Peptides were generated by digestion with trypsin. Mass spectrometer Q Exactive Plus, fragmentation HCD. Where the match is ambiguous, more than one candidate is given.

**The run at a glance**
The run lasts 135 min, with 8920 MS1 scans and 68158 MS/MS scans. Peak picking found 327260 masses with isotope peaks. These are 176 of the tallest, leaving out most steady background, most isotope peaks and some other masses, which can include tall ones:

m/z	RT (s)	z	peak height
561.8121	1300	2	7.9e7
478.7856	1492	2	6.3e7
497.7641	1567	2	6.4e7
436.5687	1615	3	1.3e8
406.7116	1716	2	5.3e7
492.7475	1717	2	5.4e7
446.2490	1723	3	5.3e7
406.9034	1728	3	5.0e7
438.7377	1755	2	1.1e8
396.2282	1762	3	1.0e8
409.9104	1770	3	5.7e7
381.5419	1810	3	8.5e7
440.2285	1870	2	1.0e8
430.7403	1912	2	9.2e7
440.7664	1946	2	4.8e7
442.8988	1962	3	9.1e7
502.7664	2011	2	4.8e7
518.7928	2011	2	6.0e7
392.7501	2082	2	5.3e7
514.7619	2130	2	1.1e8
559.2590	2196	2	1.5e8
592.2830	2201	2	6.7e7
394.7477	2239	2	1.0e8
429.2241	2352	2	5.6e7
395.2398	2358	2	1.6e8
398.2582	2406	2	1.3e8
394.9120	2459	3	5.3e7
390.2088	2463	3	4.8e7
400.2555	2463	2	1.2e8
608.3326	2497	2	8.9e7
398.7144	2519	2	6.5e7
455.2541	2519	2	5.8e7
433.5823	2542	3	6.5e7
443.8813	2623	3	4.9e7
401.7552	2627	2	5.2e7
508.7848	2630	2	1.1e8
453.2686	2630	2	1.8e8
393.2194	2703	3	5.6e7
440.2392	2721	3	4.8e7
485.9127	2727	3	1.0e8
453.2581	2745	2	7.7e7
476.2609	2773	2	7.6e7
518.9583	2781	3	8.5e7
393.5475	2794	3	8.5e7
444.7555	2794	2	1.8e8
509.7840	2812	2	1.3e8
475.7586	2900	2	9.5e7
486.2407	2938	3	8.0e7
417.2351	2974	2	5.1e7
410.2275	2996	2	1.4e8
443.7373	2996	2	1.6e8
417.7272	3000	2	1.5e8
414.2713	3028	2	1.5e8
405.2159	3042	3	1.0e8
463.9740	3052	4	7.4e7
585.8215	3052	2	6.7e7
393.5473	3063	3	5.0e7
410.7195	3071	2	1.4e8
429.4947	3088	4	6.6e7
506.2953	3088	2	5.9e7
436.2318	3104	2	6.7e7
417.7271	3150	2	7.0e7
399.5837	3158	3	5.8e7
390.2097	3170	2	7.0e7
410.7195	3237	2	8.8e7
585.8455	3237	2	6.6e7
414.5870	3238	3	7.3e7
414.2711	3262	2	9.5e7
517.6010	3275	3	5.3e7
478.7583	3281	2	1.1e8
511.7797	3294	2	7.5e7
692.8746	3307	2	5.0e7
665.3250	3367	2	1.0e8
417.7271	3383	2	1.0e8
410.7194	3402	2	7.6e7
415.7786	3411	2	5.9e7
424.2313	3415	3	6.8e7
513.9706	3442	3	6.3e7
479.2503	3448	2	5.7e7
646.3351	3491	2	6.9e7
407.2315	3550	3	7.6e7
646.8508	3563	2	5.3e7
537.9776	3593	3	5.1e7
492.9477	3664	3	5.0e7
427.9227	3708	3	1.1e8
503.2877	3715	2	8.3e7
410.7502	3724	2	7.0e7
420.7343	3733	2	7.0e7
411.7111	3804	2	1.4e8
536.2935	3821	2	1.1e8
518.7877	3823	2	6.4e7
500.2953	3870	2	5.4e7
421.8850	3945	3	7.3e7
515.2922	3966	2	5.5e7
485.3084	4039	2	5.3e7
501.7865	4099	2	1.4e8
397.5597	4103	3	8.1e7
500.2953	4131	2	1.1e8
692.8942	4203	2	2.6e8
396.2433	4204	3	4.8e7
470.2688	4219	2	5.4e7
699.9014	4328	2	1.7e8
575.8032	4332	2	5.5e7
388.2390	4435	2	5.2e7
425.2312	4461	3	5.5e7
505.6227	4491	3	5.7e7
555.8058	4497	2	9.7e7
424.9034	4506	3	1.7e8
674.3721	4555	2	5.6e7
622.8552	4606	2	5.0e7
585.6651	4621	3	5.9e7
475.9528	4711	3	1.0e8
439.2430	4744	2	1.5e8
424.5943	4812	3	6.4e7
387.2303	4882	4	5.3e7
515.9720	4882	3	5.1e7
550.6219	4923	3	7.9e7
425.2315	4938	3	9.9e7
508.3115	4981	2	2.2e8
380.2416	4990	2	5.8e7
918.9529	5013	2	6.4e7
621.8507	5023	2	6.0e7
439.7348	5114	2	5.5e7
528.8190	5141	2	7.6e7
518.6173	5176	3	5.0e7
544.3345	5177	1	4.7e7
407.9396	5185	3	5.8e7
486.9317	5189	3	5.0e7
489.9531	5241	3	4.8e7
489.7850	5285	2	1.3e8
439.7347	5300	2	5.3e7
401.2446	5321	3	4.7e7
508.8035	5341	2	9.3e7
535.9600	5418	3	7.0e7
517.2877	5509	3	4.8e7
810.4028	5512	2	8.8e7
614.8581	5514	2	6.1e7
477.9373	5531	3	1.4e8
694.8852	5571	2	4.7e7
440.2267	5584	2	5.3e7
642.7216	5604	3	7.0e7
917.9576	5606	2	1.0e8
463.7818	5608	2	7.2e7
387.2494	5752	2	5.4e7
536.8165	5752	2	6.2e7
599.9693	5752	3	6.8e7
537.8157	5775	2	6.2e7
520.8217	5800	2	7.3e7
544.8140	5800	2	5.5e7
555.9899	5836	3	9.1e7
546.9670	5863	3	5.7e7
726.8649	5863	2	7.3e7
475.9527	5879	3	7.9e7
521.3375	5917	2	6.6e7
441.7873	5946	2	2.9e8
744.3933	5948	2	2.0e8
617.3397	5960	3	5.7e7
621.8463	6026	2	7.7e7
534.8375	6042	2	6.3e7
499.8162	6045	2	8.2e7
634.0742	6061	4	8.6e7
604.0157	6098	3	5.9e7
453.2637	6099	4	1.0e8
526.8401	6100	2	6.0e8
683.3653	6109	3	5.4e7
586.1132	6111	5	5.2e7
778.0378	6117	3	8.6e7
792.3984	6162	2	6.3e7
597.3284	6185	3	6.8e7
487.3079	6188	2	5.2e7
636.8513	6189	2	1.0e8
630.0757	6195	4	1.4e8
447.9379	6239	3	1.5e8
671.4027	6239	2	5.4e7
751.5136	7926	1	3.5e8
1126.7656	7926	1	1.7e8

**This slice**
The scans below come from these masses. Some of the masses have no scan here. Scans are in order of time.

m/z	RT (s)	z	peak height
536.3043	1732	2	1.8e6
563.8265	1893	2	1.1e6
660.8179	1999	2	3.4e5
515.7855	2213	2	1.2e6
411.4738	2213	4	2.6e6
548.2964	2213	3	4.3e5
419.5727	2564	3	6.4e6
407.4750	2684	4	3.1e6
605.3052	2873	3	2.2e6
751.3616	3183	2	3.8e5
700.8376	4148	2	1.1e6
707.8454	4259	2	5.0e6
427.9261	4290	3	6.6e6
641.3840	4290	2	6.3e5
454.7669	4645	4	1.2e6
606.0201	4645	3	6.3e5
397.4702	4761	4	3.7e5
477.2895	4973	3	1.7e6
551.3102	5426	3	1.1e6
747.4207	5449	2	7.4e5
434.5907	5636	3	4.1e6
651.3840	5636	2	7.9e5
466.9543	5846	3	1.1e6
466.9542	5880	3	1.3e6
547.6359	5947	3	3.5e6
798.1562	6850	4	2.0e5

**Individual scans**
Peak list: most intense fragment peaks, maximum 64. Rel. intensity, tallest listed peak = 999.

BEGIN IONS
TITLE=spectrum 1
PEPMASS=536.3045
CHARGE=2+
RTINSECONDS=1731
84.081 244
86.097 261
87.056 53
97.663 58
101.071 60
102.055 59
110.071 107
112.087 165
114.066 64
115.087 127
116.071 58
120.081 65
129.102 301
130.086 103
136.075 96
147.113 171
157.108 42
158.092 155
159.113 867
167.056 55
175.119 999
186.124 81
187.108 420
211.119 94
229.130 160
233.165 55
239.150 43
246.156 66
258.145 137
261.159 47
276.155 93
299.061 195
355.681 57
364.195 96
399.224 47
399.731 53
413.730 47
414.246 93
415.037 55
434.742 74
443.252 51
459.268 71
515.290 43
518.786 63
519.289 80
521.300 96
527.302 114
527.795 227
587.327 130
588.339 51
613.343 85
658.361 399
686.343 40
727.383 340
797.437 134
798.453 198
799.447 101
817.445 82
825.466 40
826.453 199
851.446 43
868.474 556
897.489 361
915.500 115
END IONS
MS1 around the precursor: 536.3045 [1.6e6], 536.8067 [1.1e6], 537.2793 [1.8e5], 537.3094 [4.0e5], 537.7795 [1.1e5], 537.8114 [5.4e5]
Ranked matches:
  SVARAQNVAR | 99%
Fragment annotation:
y1 175.119
a2 159.113
y8-NH3 868.474
b2 187.108
y6 658.361
b9 897.489
b7 727.383
prec-NH3++ 527.795
b8 826.453
a8 798.453
imm. R-NH3 112.087
y2-NH3 229.130
y1-NH3 158.092
b3 258.145
y7-NH3 797.437
y5 587.327
prec-H2O++ 527.302
b7++ 364.195
b4 414.246
b6 613.343
y8-NH3++ 434.742
y4 459.268
y2 246.156
imm. Q 101.071
b7-NH3++ 355.681
imm. N 87.056
y8++ 443.252
b8++ 413.730
y7-NH3++ 399.224
y1-H2O 157.108

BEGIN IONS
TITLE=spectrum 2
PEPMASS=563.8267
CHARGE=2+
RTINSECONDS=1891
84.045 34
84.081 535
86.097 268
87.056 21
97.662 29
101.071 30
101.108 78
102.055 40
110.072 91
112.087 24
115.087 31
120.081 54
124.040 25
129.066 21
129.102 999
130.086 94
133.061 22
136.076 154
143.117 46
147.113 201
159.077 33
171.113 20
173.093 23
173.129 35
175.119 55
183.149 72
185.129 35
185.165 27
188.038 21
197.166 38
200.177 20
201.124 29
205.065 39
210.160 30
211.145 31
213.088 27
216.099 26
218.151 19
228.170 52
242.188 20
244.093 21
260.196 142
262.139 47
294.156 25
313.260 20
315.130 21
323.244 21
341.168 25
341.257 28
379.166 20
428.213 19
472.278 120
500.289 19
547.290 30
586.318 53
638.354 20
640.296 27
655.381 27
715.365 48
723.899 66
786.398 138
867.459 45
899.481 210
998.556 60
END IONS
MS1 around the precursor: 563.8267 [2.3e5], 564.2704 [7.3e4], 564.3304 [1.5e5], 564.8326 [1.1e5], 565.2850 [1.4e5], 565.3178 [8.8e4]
Ranked matches:
  KVIAENPDLK | 99%
Fragment annotation:
y1-H2O 129.102
imm. K-NH3 84.081
imm. L/I 86.097
y8 899.481
y1 147.113
y2 260.196
y7 786.398
y4 472.278
y1-NH3 130.086
a1 101.108
y9 998.556
y5 586.318
b2 228.170
y6 715.365
b8 867.459
imm. E 102.055
imm. E-H2O 84.045
b2-NH3 211.145
b2-H2O 210.160
b3 341.257
b6 655.381
imm. N 87.056
b3-H2O 323.244
int. AEN 315.130
y2-H2O 242.188
b6-NH3 638.354
a2 200.177
a3 313.260
int. IAEN 428.213

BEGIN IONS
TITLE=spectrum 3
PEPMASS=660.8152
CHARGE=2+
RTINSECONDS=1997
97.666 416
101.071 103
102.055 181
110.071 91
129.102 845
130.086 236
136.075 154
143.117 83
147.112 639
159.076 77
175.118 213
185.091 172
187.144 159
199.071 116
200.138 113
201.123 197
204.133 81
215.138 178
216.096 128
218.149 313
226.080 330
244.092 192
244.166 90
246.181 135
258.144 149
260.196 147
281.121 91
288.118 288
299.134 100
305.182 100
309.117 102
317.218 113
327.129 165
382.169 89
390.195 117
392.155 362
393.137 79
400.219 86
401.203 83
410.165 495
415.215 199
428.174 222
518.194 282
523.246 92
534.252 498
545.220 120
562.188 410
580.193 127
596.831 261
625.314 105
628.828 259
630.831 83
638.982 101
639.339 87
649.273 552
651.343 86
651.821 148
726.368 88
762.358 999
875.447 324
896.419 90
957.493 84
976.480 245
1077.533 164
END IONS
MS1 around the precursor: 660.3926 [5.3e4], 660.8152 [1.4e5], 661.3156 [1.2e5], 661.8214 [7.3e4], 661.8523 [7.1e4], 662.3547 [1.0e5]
Ranked matches:
  ENTTIIDGSGDAK | 99%
Fragment annotation:
y8 762.358
y1-H2O 129.102
y1 147.112
y7 649.273
y6 534.252
b2-H2O 226.080
y9 875.447
y2 218.149
y10 976.480
y1-NH3 130.086
b4-H2O 428.174
y2-NH3 201.123
b2 244.092
a1 102.055
int. TI 215.138
b3-H2O 327.129
y11 1077.533
int. TI-CO 187.144
prec-H2O++ 651.821
a2 216.096
y4 390.195
y2-H2O 200.138

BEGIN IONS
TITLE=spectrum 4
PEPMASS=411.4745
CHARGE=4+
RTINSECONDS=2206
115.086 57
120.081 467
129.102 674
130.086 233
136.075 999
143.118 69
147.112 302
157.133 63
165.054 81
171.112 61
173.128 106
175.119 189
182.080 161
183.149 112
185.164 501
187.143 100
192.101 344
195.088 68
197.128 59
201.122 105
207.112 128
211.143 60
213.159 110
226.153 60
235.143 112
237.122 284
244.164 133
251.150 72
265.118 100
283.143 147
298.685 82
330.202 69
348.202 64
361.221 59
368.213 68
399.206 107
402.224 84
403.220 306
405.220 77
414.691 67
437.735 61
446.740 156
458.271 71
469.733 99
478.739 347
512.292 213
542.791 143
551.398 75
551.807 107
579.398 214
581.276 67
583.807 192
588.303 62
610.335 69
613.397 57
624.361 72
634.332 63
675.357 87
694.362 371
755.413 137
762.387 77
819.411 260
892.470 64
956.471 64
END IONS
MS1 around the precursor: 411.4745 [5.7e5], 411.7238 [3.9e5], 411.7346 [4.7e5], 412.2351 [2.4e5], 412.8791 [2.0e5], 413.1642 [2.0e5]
Ranked matches:
  IVYTPLHGTGGRPM[Oxidation]K | 98%
Fragment annotation:
imm. Y 136.075
y1-H2O 129.102
a2 185.164
y9++ 478.739
y1 147.112
y8 819.411
y1-NH3 130.086
y11++ 583.807
y9-CH4SO++ 446.740
y8-CH4SO 755.413
b2 213.159
y11-CH4SO++ 551.807
y9-H2O++ 469.733
y7 762.387
int. PLHG 405.220
y9-CH4SO 892.470
int. PLH 348.202
y9 956.471
y12++ 634.332

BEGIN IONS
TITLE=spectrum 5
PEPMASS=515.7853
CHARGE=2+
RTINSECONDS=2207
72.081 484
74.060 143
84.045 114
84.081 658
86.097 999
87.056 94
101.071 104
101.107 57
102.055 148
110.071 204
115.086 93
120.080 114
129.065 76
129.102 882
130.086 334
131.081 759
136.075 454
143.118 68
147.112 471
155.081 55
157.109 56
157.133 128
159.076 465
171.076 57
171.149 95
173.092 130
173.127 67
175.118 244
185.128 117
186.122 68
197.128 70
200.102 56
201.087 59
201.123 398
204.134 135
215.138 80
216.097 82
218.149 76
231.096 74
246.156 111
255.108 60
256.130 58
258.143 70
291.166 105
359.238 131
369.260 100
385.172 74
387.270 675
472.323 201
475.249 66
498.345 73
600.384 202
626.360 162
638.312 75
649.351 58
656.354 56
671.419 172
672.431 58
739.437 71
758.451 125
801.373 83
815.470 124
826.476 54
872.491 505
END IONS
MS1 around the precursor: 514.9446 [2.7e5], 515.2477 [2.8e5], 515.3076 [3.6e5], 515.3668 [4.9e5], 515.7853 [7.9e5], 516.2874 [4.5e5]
Ranked matches:
  SAGGSAQLLAR | 99%
Fragment annotation:
imm. L/I 86.097
a2 131.081
y9 872.491
b2 159.076
y1 175.118
y5 600.384
y4 472.323
y6 671.419
y3 359.238
y7 758.451
y8 815.470
imm. Q-NH3 84.045
y2 246.156
imm. Q 101.071
b3 216.097
b4-H2O 255.108
y1-H2O 157.109

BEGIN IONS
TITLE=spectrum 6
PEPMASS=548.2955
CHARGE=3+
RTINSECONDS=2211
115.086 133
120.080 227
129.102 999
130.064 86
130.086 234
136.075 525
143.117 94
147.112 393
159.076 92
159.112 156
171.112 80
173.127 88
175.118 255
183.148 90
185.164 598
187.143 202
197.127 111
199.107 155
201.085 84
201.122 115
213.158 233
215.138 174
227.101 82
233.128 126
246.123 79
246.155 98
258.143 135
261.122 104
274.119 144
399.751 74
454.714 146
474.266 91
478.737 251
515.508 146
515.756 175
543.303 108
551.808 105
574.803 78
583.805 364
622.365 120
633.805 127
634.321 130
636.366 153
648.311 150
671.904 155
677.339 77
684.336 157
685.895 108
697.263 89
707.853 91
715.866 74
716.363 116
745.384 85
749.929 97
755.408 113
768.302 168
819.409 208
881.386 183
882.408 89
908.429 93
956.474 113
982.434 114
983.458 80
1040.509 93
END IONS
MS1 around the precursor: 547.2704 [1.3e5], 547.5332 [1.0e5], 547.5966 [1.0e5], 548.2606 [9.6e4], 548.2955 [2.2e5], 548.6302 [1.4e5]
The same neutral mass as scan 4, at another charge and at about the same time. Shared peaks include scan 4's b2, y1, y8, y9, y9++ and y11++.
Ranked matches:
  IVYTPLHGTGGRPM[Oxidation]K | 90%
Fragment annotation:
y1-H2O 129.102
a2 185.164
imm. Y 136.075
y1 147.112
y11++ 583.805
y9++ 478.737
y1-NH3 130.086
b2 213.158
y8 819.409
y13++ isotope 716.363
y8-CH4SO 755.408
y9 956.474
y11-CH4SO++ 551.808
y11-H2O++ 574.803
y13++ 715.866

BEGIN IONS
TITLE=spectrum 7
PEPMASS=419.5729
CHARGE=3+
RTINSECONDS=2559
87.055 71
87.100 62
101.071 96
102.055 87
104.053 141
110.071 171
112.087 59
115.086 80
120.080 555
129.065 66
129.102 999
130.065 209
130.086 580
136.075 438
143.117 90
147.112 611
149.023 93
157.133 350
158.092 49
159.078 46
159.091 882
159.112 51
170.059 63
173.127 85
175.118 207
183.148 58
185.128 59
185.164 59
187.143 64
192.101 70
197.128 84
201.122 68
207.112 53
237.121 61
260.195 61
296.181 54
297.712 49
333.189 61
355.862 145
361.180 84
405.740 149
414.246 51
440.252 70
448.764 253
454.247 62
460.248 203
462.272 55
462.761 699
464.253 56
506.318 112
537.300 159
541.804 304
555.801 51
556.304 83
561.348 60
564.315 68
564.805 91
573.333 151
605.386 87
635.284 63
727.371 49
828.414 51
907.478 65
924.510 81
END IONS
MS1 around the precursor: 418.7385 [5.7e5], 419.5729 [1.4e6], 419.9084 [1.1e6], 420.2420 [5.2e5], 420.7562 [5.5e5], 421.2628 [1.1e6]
Ranked matches:
  RRPLVMGNWK | 90%
Fragment annotation:
y1-H2O 129.102
imm. W 159.091
b8++ 462.761
y1 147.112
y1-NH3 130.086
b7++ 405.740
imm. M 104.053
b4-NH3 506.318
b5-NH3 605.386
b8 924.510
imm. N 87.055
b8-NH3 907.478
b8-NH3++ 454.247
y2 333.189
imm. R-NH3 112.087
b2-NH3 296.181
b9++ 555.801

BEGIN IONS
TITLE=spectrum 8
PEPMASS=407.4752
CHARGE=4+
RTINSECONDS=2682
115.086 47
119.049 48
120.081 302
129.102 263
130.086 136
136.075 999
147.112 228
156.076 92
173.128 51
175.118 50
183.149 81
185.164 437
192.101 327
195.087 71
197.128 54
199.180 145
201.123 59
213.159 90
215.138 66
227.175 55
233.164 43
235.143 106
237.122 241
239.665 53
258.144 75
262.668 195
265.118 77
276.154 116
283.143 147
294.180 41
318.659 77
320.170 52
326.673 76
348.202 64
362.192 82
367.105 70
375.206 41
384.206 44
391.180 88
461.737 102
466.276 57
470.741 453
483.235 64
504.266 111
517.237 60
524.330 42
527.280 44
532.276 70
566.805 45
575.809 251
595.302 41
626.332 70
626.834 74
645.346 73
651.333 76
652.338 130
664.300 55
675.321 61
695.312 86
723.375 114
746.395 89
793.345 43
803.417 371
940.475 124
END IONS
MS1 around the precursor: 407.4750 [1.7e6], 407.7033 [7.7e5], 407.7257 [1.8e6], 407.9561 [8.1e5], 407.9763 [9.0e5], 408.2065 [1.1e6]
Compared with scan 6, the neutral mass is about 15.99 Da lighter. Recurring here: scan 6's b2 and y1. Moved by the same mass, divided by the ion's charge: scan 6's y8 to 803.417, y9 to 940.475, y9++ to 470.741, y11++ to 575.809.
Ranked matches:
  IVYTPLHGTGGRPMK | 99%
Fragment annotation:
imm. Y 136.075
y9++ 470.741
a2 185.164
y8 803.417
y1-H2O 129.102
y11++ 575.809
int. YT-CO 237.122
y1 147.112
y1-NH3 130.086
y9 940.475
y9-H2O++ 461.737
b2 213.159
y7 746.395
int. YT 265.118
y12++ isotope 626.834
y6 645.346
int. HG 195.087
y12++ 626.332
int. PLH 348.202
y11-H2O++ 566.805
y10++ 527.280
y11+++ 384.206
y3 375.206

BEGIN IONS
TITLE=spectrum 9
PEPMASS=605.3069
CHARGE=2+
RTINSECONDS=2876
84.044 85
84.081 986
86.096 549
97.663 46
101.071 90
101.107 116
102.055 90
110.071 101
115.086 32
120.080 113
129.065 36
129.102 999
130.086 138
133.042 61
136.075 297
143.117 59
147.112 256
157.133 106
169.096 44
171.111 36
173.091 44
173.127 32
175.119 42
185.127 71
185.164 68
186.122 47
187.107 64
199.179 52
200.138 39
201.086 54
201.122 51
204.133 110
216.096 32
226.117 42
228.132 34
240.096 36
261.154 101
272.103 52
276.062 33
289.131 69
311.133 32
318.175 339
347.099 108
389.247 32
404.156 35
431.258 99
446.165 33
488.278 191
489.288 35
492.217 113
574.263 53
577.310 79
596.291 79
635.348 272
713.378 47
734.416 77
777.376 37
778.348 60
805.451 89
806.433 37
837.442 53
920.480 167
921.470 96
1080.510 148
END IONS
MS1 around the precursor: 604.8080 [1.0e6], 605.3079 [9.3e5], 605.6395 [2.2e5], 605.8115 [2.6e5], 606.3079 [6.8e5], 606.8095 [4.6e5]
Ranked matches:
  KC[Carbamidomethyl]DAVFGIGGGK picked at isotope +1 | 99%
Fragment annotation:
y1-H2O 129.102
imm. K-NH3 84.081
imm. L/I 86.096
y4 318.175
y7 635.348
y1 147.112
y6 488.278
y10 920.480
y11 1080.510
y1-NH3 130.086
a1 101.107
imm. F 120.080
y2 204.133
int. C[Carbamidomethyl]DA 347.099
y3 261.154
y5 431.258
y9 805.451
prec-NH3++ 596.291
y8 734.416
b2 289.131
y2-NH3 187.107
imm. C(cam) 133.042
b7 778.348
int. AV-CO 143.117
b5 574.263
b2-NH3 272.103
y2-H2O 186.122
int. AV 171.111
b3 404.156
int. GIG 228.132
int. C[Carbamidomethyl]D 276.062
int. C[Carbamidomethyl]DAV 446.165

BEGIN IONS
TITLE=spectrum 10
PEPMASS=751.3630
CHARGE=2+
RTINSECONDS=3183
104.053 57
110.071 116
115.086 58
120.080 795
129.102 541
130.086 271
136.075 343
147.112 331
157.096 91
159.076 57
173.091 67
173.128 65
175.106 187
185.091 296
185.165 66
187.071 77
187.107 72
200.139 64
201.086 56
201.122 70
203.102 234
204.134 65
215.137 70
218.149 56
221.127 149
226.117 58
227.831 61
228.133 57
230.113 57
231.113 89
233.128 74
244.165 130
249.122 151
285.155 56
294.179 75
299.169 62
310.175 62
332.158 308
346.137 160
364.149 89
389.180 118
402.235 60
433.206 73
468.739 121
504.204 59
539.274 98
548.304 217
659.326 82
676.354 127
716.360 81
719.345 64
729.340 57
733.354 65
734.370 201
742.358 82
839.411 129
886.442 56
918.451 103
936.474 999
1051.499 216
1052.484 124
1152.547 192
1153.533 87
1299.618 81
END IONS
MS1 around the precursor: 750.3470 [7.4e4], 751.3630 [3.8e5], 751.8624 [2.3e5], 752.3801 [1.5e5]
Ranked matches:
  TTFTDPYQGTATAK | 99%
Fragment annotation:
y9 936.474
imm. F 120.080
y1-H2O 129.102
imm. Y 136.075
y1 147.112
b3-H2O 332.158
b2-H2O 185.091
y1-NH3 130.086
b2 203.102
y6 548.304
y10 1051.499
y11 1152.547
a2 175.106
int. FTD-H2O 346.137
int. TF 249.122
int. TF-CO 221.127
y8 839.411
y7 676.354
y9++ 468.739
int. PYQ 389.180
y9-H2O 918.451
int. TF-H2O 231.113
int. FTD 364.149
y7-NH3 659.326
prec-H2O++ 742.358
y12 1299.618
b4-H2O 433.206
y2-NH3 201.122
int. TA 173.091
y2-H2O 200.139
int. DPYQ 504.204
int. GTA 230.113
int. GT 159.076
y2 218.149

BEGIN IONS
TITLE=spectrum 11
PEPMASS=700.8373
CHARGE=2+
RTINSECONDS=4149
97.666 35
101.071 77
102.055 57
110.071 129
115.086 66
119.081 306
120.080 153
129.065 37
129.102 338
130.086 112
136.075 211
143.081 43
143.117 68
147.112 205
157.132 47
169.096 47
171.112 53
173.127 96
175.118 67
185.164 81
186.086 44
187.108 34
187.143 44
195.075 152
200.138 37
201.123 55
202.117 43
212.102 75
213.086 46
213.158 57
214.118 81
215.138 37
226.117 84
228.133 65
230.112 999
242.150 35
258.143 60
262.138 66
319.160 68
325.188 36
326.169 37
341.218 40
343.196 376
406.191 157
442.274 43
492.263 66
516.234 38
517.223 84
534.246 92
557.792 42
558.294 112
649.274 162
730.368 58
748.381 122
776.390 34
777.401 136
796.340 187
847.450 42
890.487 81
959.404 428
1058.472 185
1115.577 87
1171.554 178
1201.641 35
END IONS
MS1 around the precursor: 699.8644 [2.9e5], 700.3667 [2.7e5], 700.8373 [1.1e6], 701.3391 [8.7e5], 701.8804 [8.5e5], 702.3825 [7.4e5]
Ranked matches:
  TQLVYFDQSGDK | 99%
Fragment annotation:
b2 230.112
y8 959.404
b3 343.196
y1-H2O 129.102
imm. Y 136.075
y1 147.112
y7 796.340
y9 1058.472
y10 1171.554
y6 649.274
y4 406.191
imm. F 120.080
y1-NH3 130.086
y5 534.246
y5-NH3 517.223
int. LV-CO 185.164
imm. Q 101.071
b2-H2O 212.102
y3 319.160
y2 262.138
int. LV 213.158
b2-NH3 213.086
a2 202.117
int. QLV 341.218
y5-H2O 516.234
b3-NH3 326.169
b3-H2O 325.188
int. QL 242.150

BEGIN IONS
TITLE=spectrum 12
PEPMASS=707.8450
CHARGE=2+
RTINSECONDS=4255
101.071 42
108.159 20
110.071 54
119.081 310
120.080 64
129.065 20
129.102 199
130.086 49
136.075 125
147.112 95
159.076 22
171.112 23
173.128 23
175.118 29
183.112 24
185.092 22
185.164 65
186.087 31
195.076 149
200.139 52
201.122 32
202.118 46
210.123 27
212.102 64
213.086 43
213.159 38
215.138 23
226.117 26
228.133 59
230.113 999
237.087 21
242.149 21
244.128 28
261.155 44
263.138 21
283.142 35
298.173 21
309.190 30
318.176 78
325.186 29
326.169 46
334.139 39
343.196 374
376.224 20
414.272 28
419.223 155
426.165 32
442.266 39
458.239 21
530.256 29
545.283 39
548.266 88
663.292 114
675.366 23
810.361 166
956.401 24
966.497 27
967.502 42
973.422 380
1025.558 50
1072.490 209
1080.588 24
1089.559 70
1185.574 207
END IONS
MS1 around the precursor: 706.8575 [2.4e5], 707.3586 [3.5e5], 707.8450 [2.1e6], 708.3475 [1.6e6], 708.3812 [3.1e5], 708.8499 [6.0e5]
Ranked matches: no reliable match

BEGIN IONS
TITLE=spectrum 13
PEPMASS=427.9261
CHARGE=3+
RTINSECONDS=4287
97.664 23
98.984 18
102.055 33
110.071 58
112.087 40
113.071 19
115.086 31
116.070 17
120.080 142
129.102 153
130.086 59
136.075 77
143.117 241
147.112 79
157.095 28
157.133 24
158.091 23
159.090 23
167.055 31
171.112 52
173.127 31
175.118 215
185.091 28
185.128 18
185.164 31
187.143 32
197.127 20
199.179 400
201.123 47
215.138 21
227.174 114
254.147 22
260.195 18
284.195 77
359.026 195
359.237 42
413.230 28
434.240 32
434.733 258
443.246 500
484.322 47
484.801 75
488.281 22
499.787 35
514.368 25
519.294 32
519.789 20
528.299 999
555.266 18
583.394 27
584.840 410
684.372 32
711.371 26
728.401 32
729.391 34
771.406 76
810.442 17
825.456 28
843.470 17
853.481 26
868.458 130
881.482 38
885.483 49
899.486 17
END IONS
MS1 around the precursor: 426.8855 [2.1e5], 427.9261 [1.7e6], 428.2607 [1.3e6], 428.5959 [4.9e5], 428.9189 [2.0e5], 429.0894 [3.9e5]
Ranked matches:
  ILGIPSGRELAR | 99%
Fragment annotation:
y10++ 528.299
y8++ 443.246
y11++ 584.840
a2 199.179
y8-NH3++ 434.733
int. LG-CO 143.117
y1 175.118
y8-NH3 868.458
b2 227.174
b3 284.195
y7-NH3 771.406
int. LG 171.112
y8 885.483
y3 359.237
imm. R-NH3 112.087
y9++ 499.787
imm. E 102.055
y8-H2O++ 434.240
y6-NH3 684.372
y10-H2O++ 519.294
int. PS 185.091
int. PS-CO 157.095
int. LA-CO 157.133
y1-NH3 158.091
y4 488.281
y10-NH3++ 519.789
int. LA 185.128

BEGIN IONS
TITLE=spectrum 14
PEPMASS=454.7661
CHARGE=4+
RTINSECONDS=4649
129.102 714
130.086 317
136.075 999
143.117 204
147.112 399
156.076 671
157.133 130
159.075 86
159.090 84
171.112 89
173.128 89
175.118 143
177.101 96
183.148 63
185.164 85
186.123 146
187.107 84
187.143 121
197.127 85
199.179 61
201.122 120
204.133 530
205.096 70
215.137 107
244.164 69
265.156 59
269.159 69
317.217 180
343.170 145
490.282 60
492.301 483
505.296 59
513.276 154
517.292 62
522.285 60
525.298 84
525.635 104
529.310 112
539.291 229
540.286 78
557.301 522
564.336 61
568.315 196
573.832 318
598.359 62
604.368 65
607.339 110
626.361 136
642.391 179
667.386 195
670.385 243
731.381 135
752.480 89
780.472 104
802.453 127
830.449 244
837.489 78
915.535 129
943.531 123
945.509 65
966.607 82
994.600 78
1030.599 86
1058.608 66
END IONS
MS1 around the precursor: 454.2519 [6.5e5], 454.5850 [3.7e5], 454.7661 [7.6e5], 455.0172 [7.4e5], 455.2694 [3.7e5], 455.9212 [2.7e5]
Ranked matches:
  N[Deamidated]ARITIYSARPGVVIGK | 90%
Fragment annotation:
imm. Y 136.075
y1-H2O 129.102
y2 204.133
b5 557.301
y10++ 492.301
y1 147.112
y11++ 573.832
y1-NH3 130.086
b6 670.385
b5-H2O 539.291
int. IG-CO 143.117
y3 317.217
a6 642.391
y2-H2O 186.123
b3 343.170
int. IT-CO 187.143
a5 529.310
int. IT 215.137
int. IG 171.112
a2 159.075
int. IT-H2O 197.127
y2-NH3 187.107

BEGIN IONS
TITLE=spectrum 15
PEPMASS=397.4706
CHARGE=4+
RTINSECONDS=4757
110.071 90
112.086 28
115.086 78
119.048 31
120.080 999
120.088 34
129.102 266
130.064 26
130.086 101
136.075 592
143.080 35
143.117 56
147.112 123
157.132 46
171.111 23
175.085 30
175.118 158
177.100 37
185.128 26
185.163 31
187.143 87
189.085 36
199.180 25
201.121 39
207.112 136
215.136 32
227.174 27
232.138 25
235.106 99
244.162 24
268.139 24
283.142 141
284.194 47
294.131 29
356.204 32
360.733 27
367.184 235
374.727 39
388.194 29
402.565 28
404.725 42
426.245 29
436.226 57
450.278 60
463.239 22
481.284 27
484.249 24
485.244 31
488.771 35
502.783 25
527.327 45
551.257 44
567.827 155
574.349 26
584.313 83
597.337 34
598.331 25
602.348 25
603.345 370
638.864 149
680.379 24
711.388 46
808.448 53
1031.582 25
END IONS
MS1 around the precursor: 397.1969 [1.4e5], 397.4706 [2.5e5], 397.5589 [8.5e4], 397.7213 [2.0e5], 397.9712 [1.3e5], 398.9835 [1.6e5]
Ranked matches:
  FYAAGRIPGGFFKR | 99%
Fragment annotation:
imm. F 120.080
imm. Y 136.075
y11++ 603.345
y1 175.118
y10++ 567.827
y12++ 638.864
a2 283.142
int. YA-CO 207.112
int. YA 235.106
int. AA-CO 115.086
y3 450.278
y7 808.448
y6 711.388
y7++ 404.725
int. AA 143.080
int. AAGR 356.204
y12+++ 426.245
y11+++ 402.565
imm. R-NH3 112.086

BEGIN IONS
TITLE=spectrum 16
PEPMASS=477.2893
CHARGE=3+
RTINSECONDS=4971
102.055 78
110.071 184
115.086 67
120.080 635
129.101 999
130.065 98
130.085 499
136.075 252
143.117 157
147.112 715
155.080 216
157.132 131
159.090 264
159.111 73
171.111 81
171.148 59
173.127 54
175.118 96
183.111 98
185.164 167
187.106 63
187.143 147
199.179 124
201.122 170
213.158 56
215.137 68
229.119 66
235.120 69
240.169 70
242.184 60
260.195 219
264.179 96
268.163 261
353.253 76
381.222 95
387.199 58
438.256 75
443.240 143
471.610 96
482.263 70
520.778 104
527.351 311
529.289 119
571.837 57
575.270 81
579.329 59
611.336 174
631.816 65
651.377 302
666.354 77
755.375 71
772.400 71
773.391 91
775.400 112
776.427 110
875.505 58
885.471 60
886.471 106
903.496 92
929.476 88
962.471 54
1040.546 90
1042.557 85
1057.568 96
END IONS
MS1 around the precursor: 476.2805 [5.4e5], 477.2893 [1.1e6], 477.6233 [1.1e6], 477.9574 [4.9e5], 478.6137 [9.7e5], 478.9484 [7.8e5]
Ranked matches:
  KGAREFTLPGLLK | 90%
Fragment annotation:
y1-H2O 129.101
y1 147.112
b3-H2O++ 120.080
y1-NH3 130.085
y5 527.351
y12++ 651.377
int. LPG 268.163
y2 260.195
int. PG 155.080
int. GL-CO 143.117
y3++ 187.143
b10++ 529.289
b8-NH3 886.471
b10-NH3++ 520.778
y5++ 264.179
prec-NH3+++ 471.610
b10 1057.568
b8 903.496
b7-NH3 773.391
b10-NH3 1040.546
int. GL 171.111
imm. E 102.055
b7-H2O 772.400
int. TL 215.137
y2-H2O 242.184
b7-NH3++ 387.199
a8 875.505

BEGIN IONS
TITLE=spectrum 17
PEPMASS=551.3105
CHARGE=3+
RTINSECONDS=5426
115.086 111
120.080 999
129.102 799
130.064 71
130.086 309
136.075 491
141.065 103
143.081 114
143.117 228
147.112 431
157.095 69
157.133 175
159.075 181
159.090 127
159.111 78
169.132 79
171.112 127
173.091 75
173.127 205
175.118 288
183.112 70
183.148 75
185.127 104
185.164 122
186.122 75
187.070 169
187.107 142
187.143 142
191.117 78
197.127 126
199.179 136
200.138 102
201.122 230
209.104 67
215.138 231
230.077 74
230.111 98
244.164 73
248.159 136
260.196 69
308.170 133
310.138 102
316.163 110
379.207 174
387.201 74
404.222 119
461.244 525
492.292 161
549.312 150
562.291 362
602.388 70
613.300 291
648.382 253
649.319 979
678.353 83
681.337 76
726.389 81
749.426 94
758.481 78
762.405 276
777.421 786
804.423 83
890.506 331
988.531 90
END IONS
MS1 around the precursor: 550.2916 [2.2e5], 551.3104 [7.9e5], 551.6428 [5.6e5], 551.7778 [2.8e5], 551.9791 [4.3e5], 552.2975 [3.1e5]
Ranked matches:
  GLHALGVEILSTGGTAR | 99%
Fragment annotation:
y7 649.319
b8 777.421
y5 461.244
y6 562.291
b9 890.506
y1 175.118
y8 762.405
b7 648.382
a2 143.117
b4 379.207
b5 492.292
b6 549.312
b3 308.170
b2 171.112
y4 404.222
y7-H2O++ 316.163
int. GTA 230.111
a8 749.426
y4-NH3 387.201

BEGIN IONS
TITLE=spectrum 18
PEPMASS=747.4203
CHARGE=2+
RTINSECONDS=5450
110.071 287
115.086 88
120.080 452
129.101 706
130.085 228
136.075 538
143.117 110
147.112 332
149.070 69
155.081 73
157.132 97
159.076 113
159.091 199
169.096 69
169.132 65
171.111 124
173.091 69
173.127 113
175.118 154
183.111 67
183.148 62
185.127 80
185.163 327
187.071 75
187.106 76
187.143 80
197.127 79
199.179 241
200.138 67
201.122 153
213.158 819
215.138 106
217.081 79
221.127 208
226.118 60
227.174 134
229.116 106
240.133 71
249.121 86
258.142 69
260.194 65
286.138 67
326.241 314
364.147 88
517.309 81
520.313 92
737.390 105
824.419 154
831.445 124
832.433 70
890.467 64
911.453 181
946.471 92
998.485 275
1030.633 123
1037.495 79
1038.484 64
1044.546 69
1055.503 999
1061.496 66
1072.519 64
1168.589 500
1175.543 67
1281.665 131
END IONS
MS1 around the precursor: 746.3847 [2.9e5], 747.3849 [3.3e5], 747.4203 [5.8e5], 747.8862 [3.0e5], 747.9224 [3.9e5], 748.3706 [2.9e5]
Ranked matches:
  VLIIGSSSGYGLATR | 99%
Fragment annotation:
y11 1055.503
b2 213.158
imm. Y 136.075
y12 1168.589
a2 185.163
b3 326.241
y10 998.485
int. LI-CO 199.179
y9 911.453
y8 824.419
y1 175.118
int. LI 227.174
y13 1281.665
int. IG 171.111
int. IG-CO 143.117
y7 737.390
int. LA-CO 157.132
y5 517.309
int. LA 185.127
y11-H2O 1037.495
int. AT-H2O 155.081
int. IGS-H2O 240.133
int. AT 173.091
int. IGS 258.142
y11-NH3 1038.484

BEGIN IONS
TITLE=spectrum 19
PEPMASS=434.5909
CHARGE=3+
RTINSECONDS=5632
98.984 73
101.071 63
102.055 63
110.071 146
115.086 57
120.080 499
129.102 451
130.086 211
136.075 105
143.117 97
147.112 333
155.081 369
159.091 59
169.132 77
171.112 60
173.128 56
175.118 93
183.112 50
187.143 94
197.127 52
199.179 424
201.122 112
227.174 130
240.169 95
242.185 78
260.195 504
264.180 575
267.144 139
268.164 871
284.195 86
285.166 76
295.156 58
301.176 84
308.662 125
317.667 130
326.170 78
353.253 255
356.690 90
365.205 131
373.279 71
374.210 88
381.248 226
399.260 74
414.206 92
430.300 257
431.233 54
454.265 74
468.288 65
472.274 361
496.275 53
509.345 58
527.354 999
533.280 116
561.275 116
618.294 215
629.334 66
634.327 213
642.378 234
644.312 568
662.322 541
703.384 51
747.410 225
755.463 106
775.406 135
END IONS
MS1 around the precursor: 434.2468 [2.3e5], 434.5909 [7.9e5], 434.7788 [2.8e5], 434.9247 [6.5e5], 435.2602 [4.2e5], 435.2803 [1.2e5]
Compared with scan 16, this peptide measures about 128.10 Da lighter. Recurring here: scan 16's y1, y2, y3++, y5 and y5++. Moved by the same mass: scan 16's b8 to 775.406 (b7 here).
Ranked matches:
  GAREFTLPGLLK | 99%
Fragment annotation:
y5 527.354
int. LPG 268.164
y5++ 264.180
b6-H2O 644.312
b6 662.322
y2 260.195
imm. F 120.080
y1-H2O 129.102
int. LL-CO 199.179
int. PG 155.081
y1 147.112
y4 430.300
int. LPGL 381.248
a7 747.410
a6 634.327
y1-NH3 130.086
b7 775.406
int. LL 227.174
b5 561.275
a5 533.280
int. GL-CO 143.117
y3++ 187.143
b4 414.206
int. GLL 284.195
y2-H2O 242.185
b3 285.166
y3 373.279
imm. E 102.055
a2 101.071
int. GL 171.112

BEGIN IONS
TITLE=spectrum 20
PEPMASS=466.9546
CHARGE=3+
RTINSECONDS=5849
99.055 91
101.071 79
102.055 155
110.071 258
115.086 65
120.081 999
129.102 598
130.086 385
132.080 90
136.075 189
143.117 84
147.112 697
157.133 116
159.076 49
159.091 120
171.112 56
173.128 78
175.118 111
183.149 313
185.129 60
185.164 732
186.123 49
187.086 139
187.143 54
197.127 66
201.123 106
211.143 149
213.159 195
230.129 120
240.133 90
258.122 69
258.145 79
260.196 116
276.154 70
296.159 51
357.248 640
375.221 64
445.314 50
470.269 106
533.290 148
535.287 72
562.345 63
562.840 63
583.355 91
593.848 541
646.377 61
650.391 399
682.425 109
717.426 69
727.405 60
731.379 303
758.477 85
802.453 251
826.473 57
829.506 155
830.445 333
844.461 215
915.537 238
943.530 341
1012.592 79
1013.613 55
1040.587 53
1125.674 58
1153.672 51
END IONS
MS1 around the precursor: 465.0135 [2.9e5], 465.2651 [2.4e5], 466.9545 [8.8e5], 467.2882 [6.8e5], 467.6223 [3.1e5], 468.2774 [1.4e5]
Ranked matches:
  VLVRVDFNVPIK | 99%
Fragment annotation:
imm. F 120.081
a2 185.164
y1 147.112
y3 357.248
y1-H2O 129.102
y10++ 593.848
y11++ 650.391
y1-NH3 130.086
b8 943.530
int. PI-CO 183.149
a8 915.537
b2 213.159
int. PI 211.143
y2 260.196
b6 682.425
int. VRVD 470.269
y6 717.426
int. VP 197.127

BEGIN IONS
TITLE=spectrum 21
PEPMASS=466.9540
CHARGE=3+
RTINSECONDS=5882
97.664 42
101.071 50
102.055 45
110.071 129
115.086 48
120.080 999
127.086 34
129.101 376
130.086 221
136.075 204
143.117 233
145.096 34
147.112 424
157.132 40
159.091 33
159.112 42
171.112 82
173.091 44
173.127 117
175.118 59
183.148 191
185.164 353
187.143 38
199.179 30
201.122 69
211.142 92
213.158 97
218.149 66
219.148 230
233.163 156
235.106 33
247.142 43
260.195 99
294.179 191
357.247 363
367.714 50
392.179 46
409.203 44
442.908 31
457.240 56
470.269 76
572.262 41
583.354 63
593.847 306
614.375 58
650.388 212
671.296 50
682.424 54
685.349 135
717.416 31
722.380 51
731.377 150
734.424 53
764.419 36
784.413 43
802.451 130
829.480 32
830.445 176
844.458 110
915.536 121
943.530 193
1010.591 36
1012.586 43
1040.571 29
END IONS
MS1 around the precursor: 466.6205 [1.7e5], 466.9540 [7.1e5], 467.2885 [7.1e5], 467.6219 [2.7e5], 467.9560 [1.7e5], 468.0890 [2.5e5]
The same precursor as scan 20. Shared peaks include that scan's b2, b6, b8, y1, y2, y3, y10++ and y11++.
Ranked matches:
  VLVRVDFNVPIK | 99%
Fragment annotation:
imm. F 120.080
y1 147.112
y1-H2O 129.101
y3 357.247
a2 185.164
y10++ 593.847
y1-NH3 130.086
y11++ 650.388
b8 943.530
int. PI-CO 183.148
a8 915.536
y2 260.195
b2 213.158
int. PI 211.142
int. VRVD 470.269
b6 682.424
b7 829.480

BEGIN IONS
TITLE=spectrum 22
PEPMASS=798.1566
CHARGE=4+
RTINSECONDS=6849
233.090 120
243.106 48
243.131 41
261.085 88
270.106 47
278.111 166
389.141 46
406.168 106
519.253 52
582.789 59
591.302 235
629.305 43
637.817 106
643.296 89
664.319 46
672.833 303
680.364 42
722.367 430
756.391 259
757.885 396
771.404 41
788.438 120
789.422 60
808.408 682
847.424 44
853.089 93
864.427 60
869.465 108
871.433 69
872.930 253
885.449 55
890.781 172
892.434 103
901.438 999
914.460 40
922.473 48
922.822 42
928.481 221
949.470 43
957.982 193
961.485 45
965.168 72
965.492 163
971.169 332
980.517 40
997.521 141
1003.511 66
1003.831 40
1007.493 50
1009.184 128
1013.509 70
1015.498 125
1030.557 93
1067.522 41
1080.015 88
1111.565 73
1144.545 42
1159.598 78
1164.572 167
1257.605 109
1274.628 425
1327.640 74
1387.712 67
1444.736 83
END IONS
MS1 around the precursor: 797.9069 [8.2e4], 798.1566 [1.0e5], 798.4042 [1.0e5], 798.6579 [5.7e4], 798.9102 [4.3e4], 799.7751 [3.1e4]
Ranked matches:
  YNQLLRIEEDLGETAVYPGRDAFYSIR picked at isotope +1 | 99%
Fragment annotation:
y16++ 901.438
y14++ 808.408
y12++ 722.367
b10 1274.628
y13++ 757.885
y25+++ 971.169
y11++ 672.833
y6 756.391
y15++ 872.930
y10++ 591.302
y24+++ 928.481
y17++ 957.982
y23+++ 890.781
y10-NH3 1164.572
b2 278.111
y26+++ 1009.184
y18++ 1015.498
b6 788.438
b10-NH3 1257.605
b10++ 637.817
b3 406.168
y16-H2O++ 892.434
y22+++ 853.089
b8 1030.557
b2-NH3 261.085
y19++ 1080.015
b12 1444.736
b9 1159.598
y11-NH3 1327.640
b11 1387.712
b15-H2O++ 864.427
y10-NH3++ 582.789
b4 519.253
int. NQ 243.106
b3-NH3 389.141
y11-NH3++ 664.319
y17-NH3++ 949.470
b10-NH3++ 629.305
y20++ 1144.545
y9-NH3 1067.522
b6-NH3 771.404
int. IE 243.131
b16-NH3++ 914.460

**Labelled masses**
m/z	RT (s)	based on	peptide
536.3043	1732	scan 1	SVARAQNVAR
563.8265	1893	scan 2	KVIAENPDLK
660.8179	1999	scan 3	ENTTIIDGSGDAK
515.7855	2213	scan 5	SAGGSAQLLAR
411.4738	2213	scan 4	IVYTPLHGTGGRPM[Oxidation]K
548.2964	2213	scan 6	IVYTPLHGTGGRPM[Oxidation]K
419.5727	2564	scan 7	RRPLVMGNWK
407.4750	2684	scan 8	IVYTPLHGTGGRPMK
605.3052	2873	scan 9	KC[Carbamidomethyl]DAVFGIGGGK picked at isotope +1
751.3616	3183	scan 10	TTFTDPYQGTATAK
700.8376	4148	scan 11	TQLVYFDQSGDK
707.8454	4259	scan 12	unassigned
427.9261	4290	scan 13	ILGIPSGRELAR
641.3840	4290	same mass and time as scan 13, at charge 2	ILGIPSGRELAR
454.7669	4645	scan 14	N[Deamidated]ARITIYSARPGVVIGK
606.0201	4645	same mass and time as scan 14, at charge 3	N[Deamidated]ARITIYSARPGVVIGK
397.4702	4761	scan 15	FYAAGRIPGGFFKR
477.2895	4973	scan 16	KGAREFTLPGLLK
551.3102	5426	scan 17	GLHALGVEILSTGGTAR
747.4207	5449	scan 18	VLIIGSSSGYGLATR
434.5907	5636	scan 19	GAREFTLPGLLK
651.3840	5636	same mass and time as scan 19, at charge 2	GAREFTLPGLLK
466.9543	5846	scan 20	VLVRVDFNVPIK
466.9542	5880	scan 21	VLVRVDFNVPIK
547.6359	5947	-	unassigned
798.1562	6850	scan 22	YNQLLRIEEDLGETAVYPGRDAFYSIR picked at isotope +1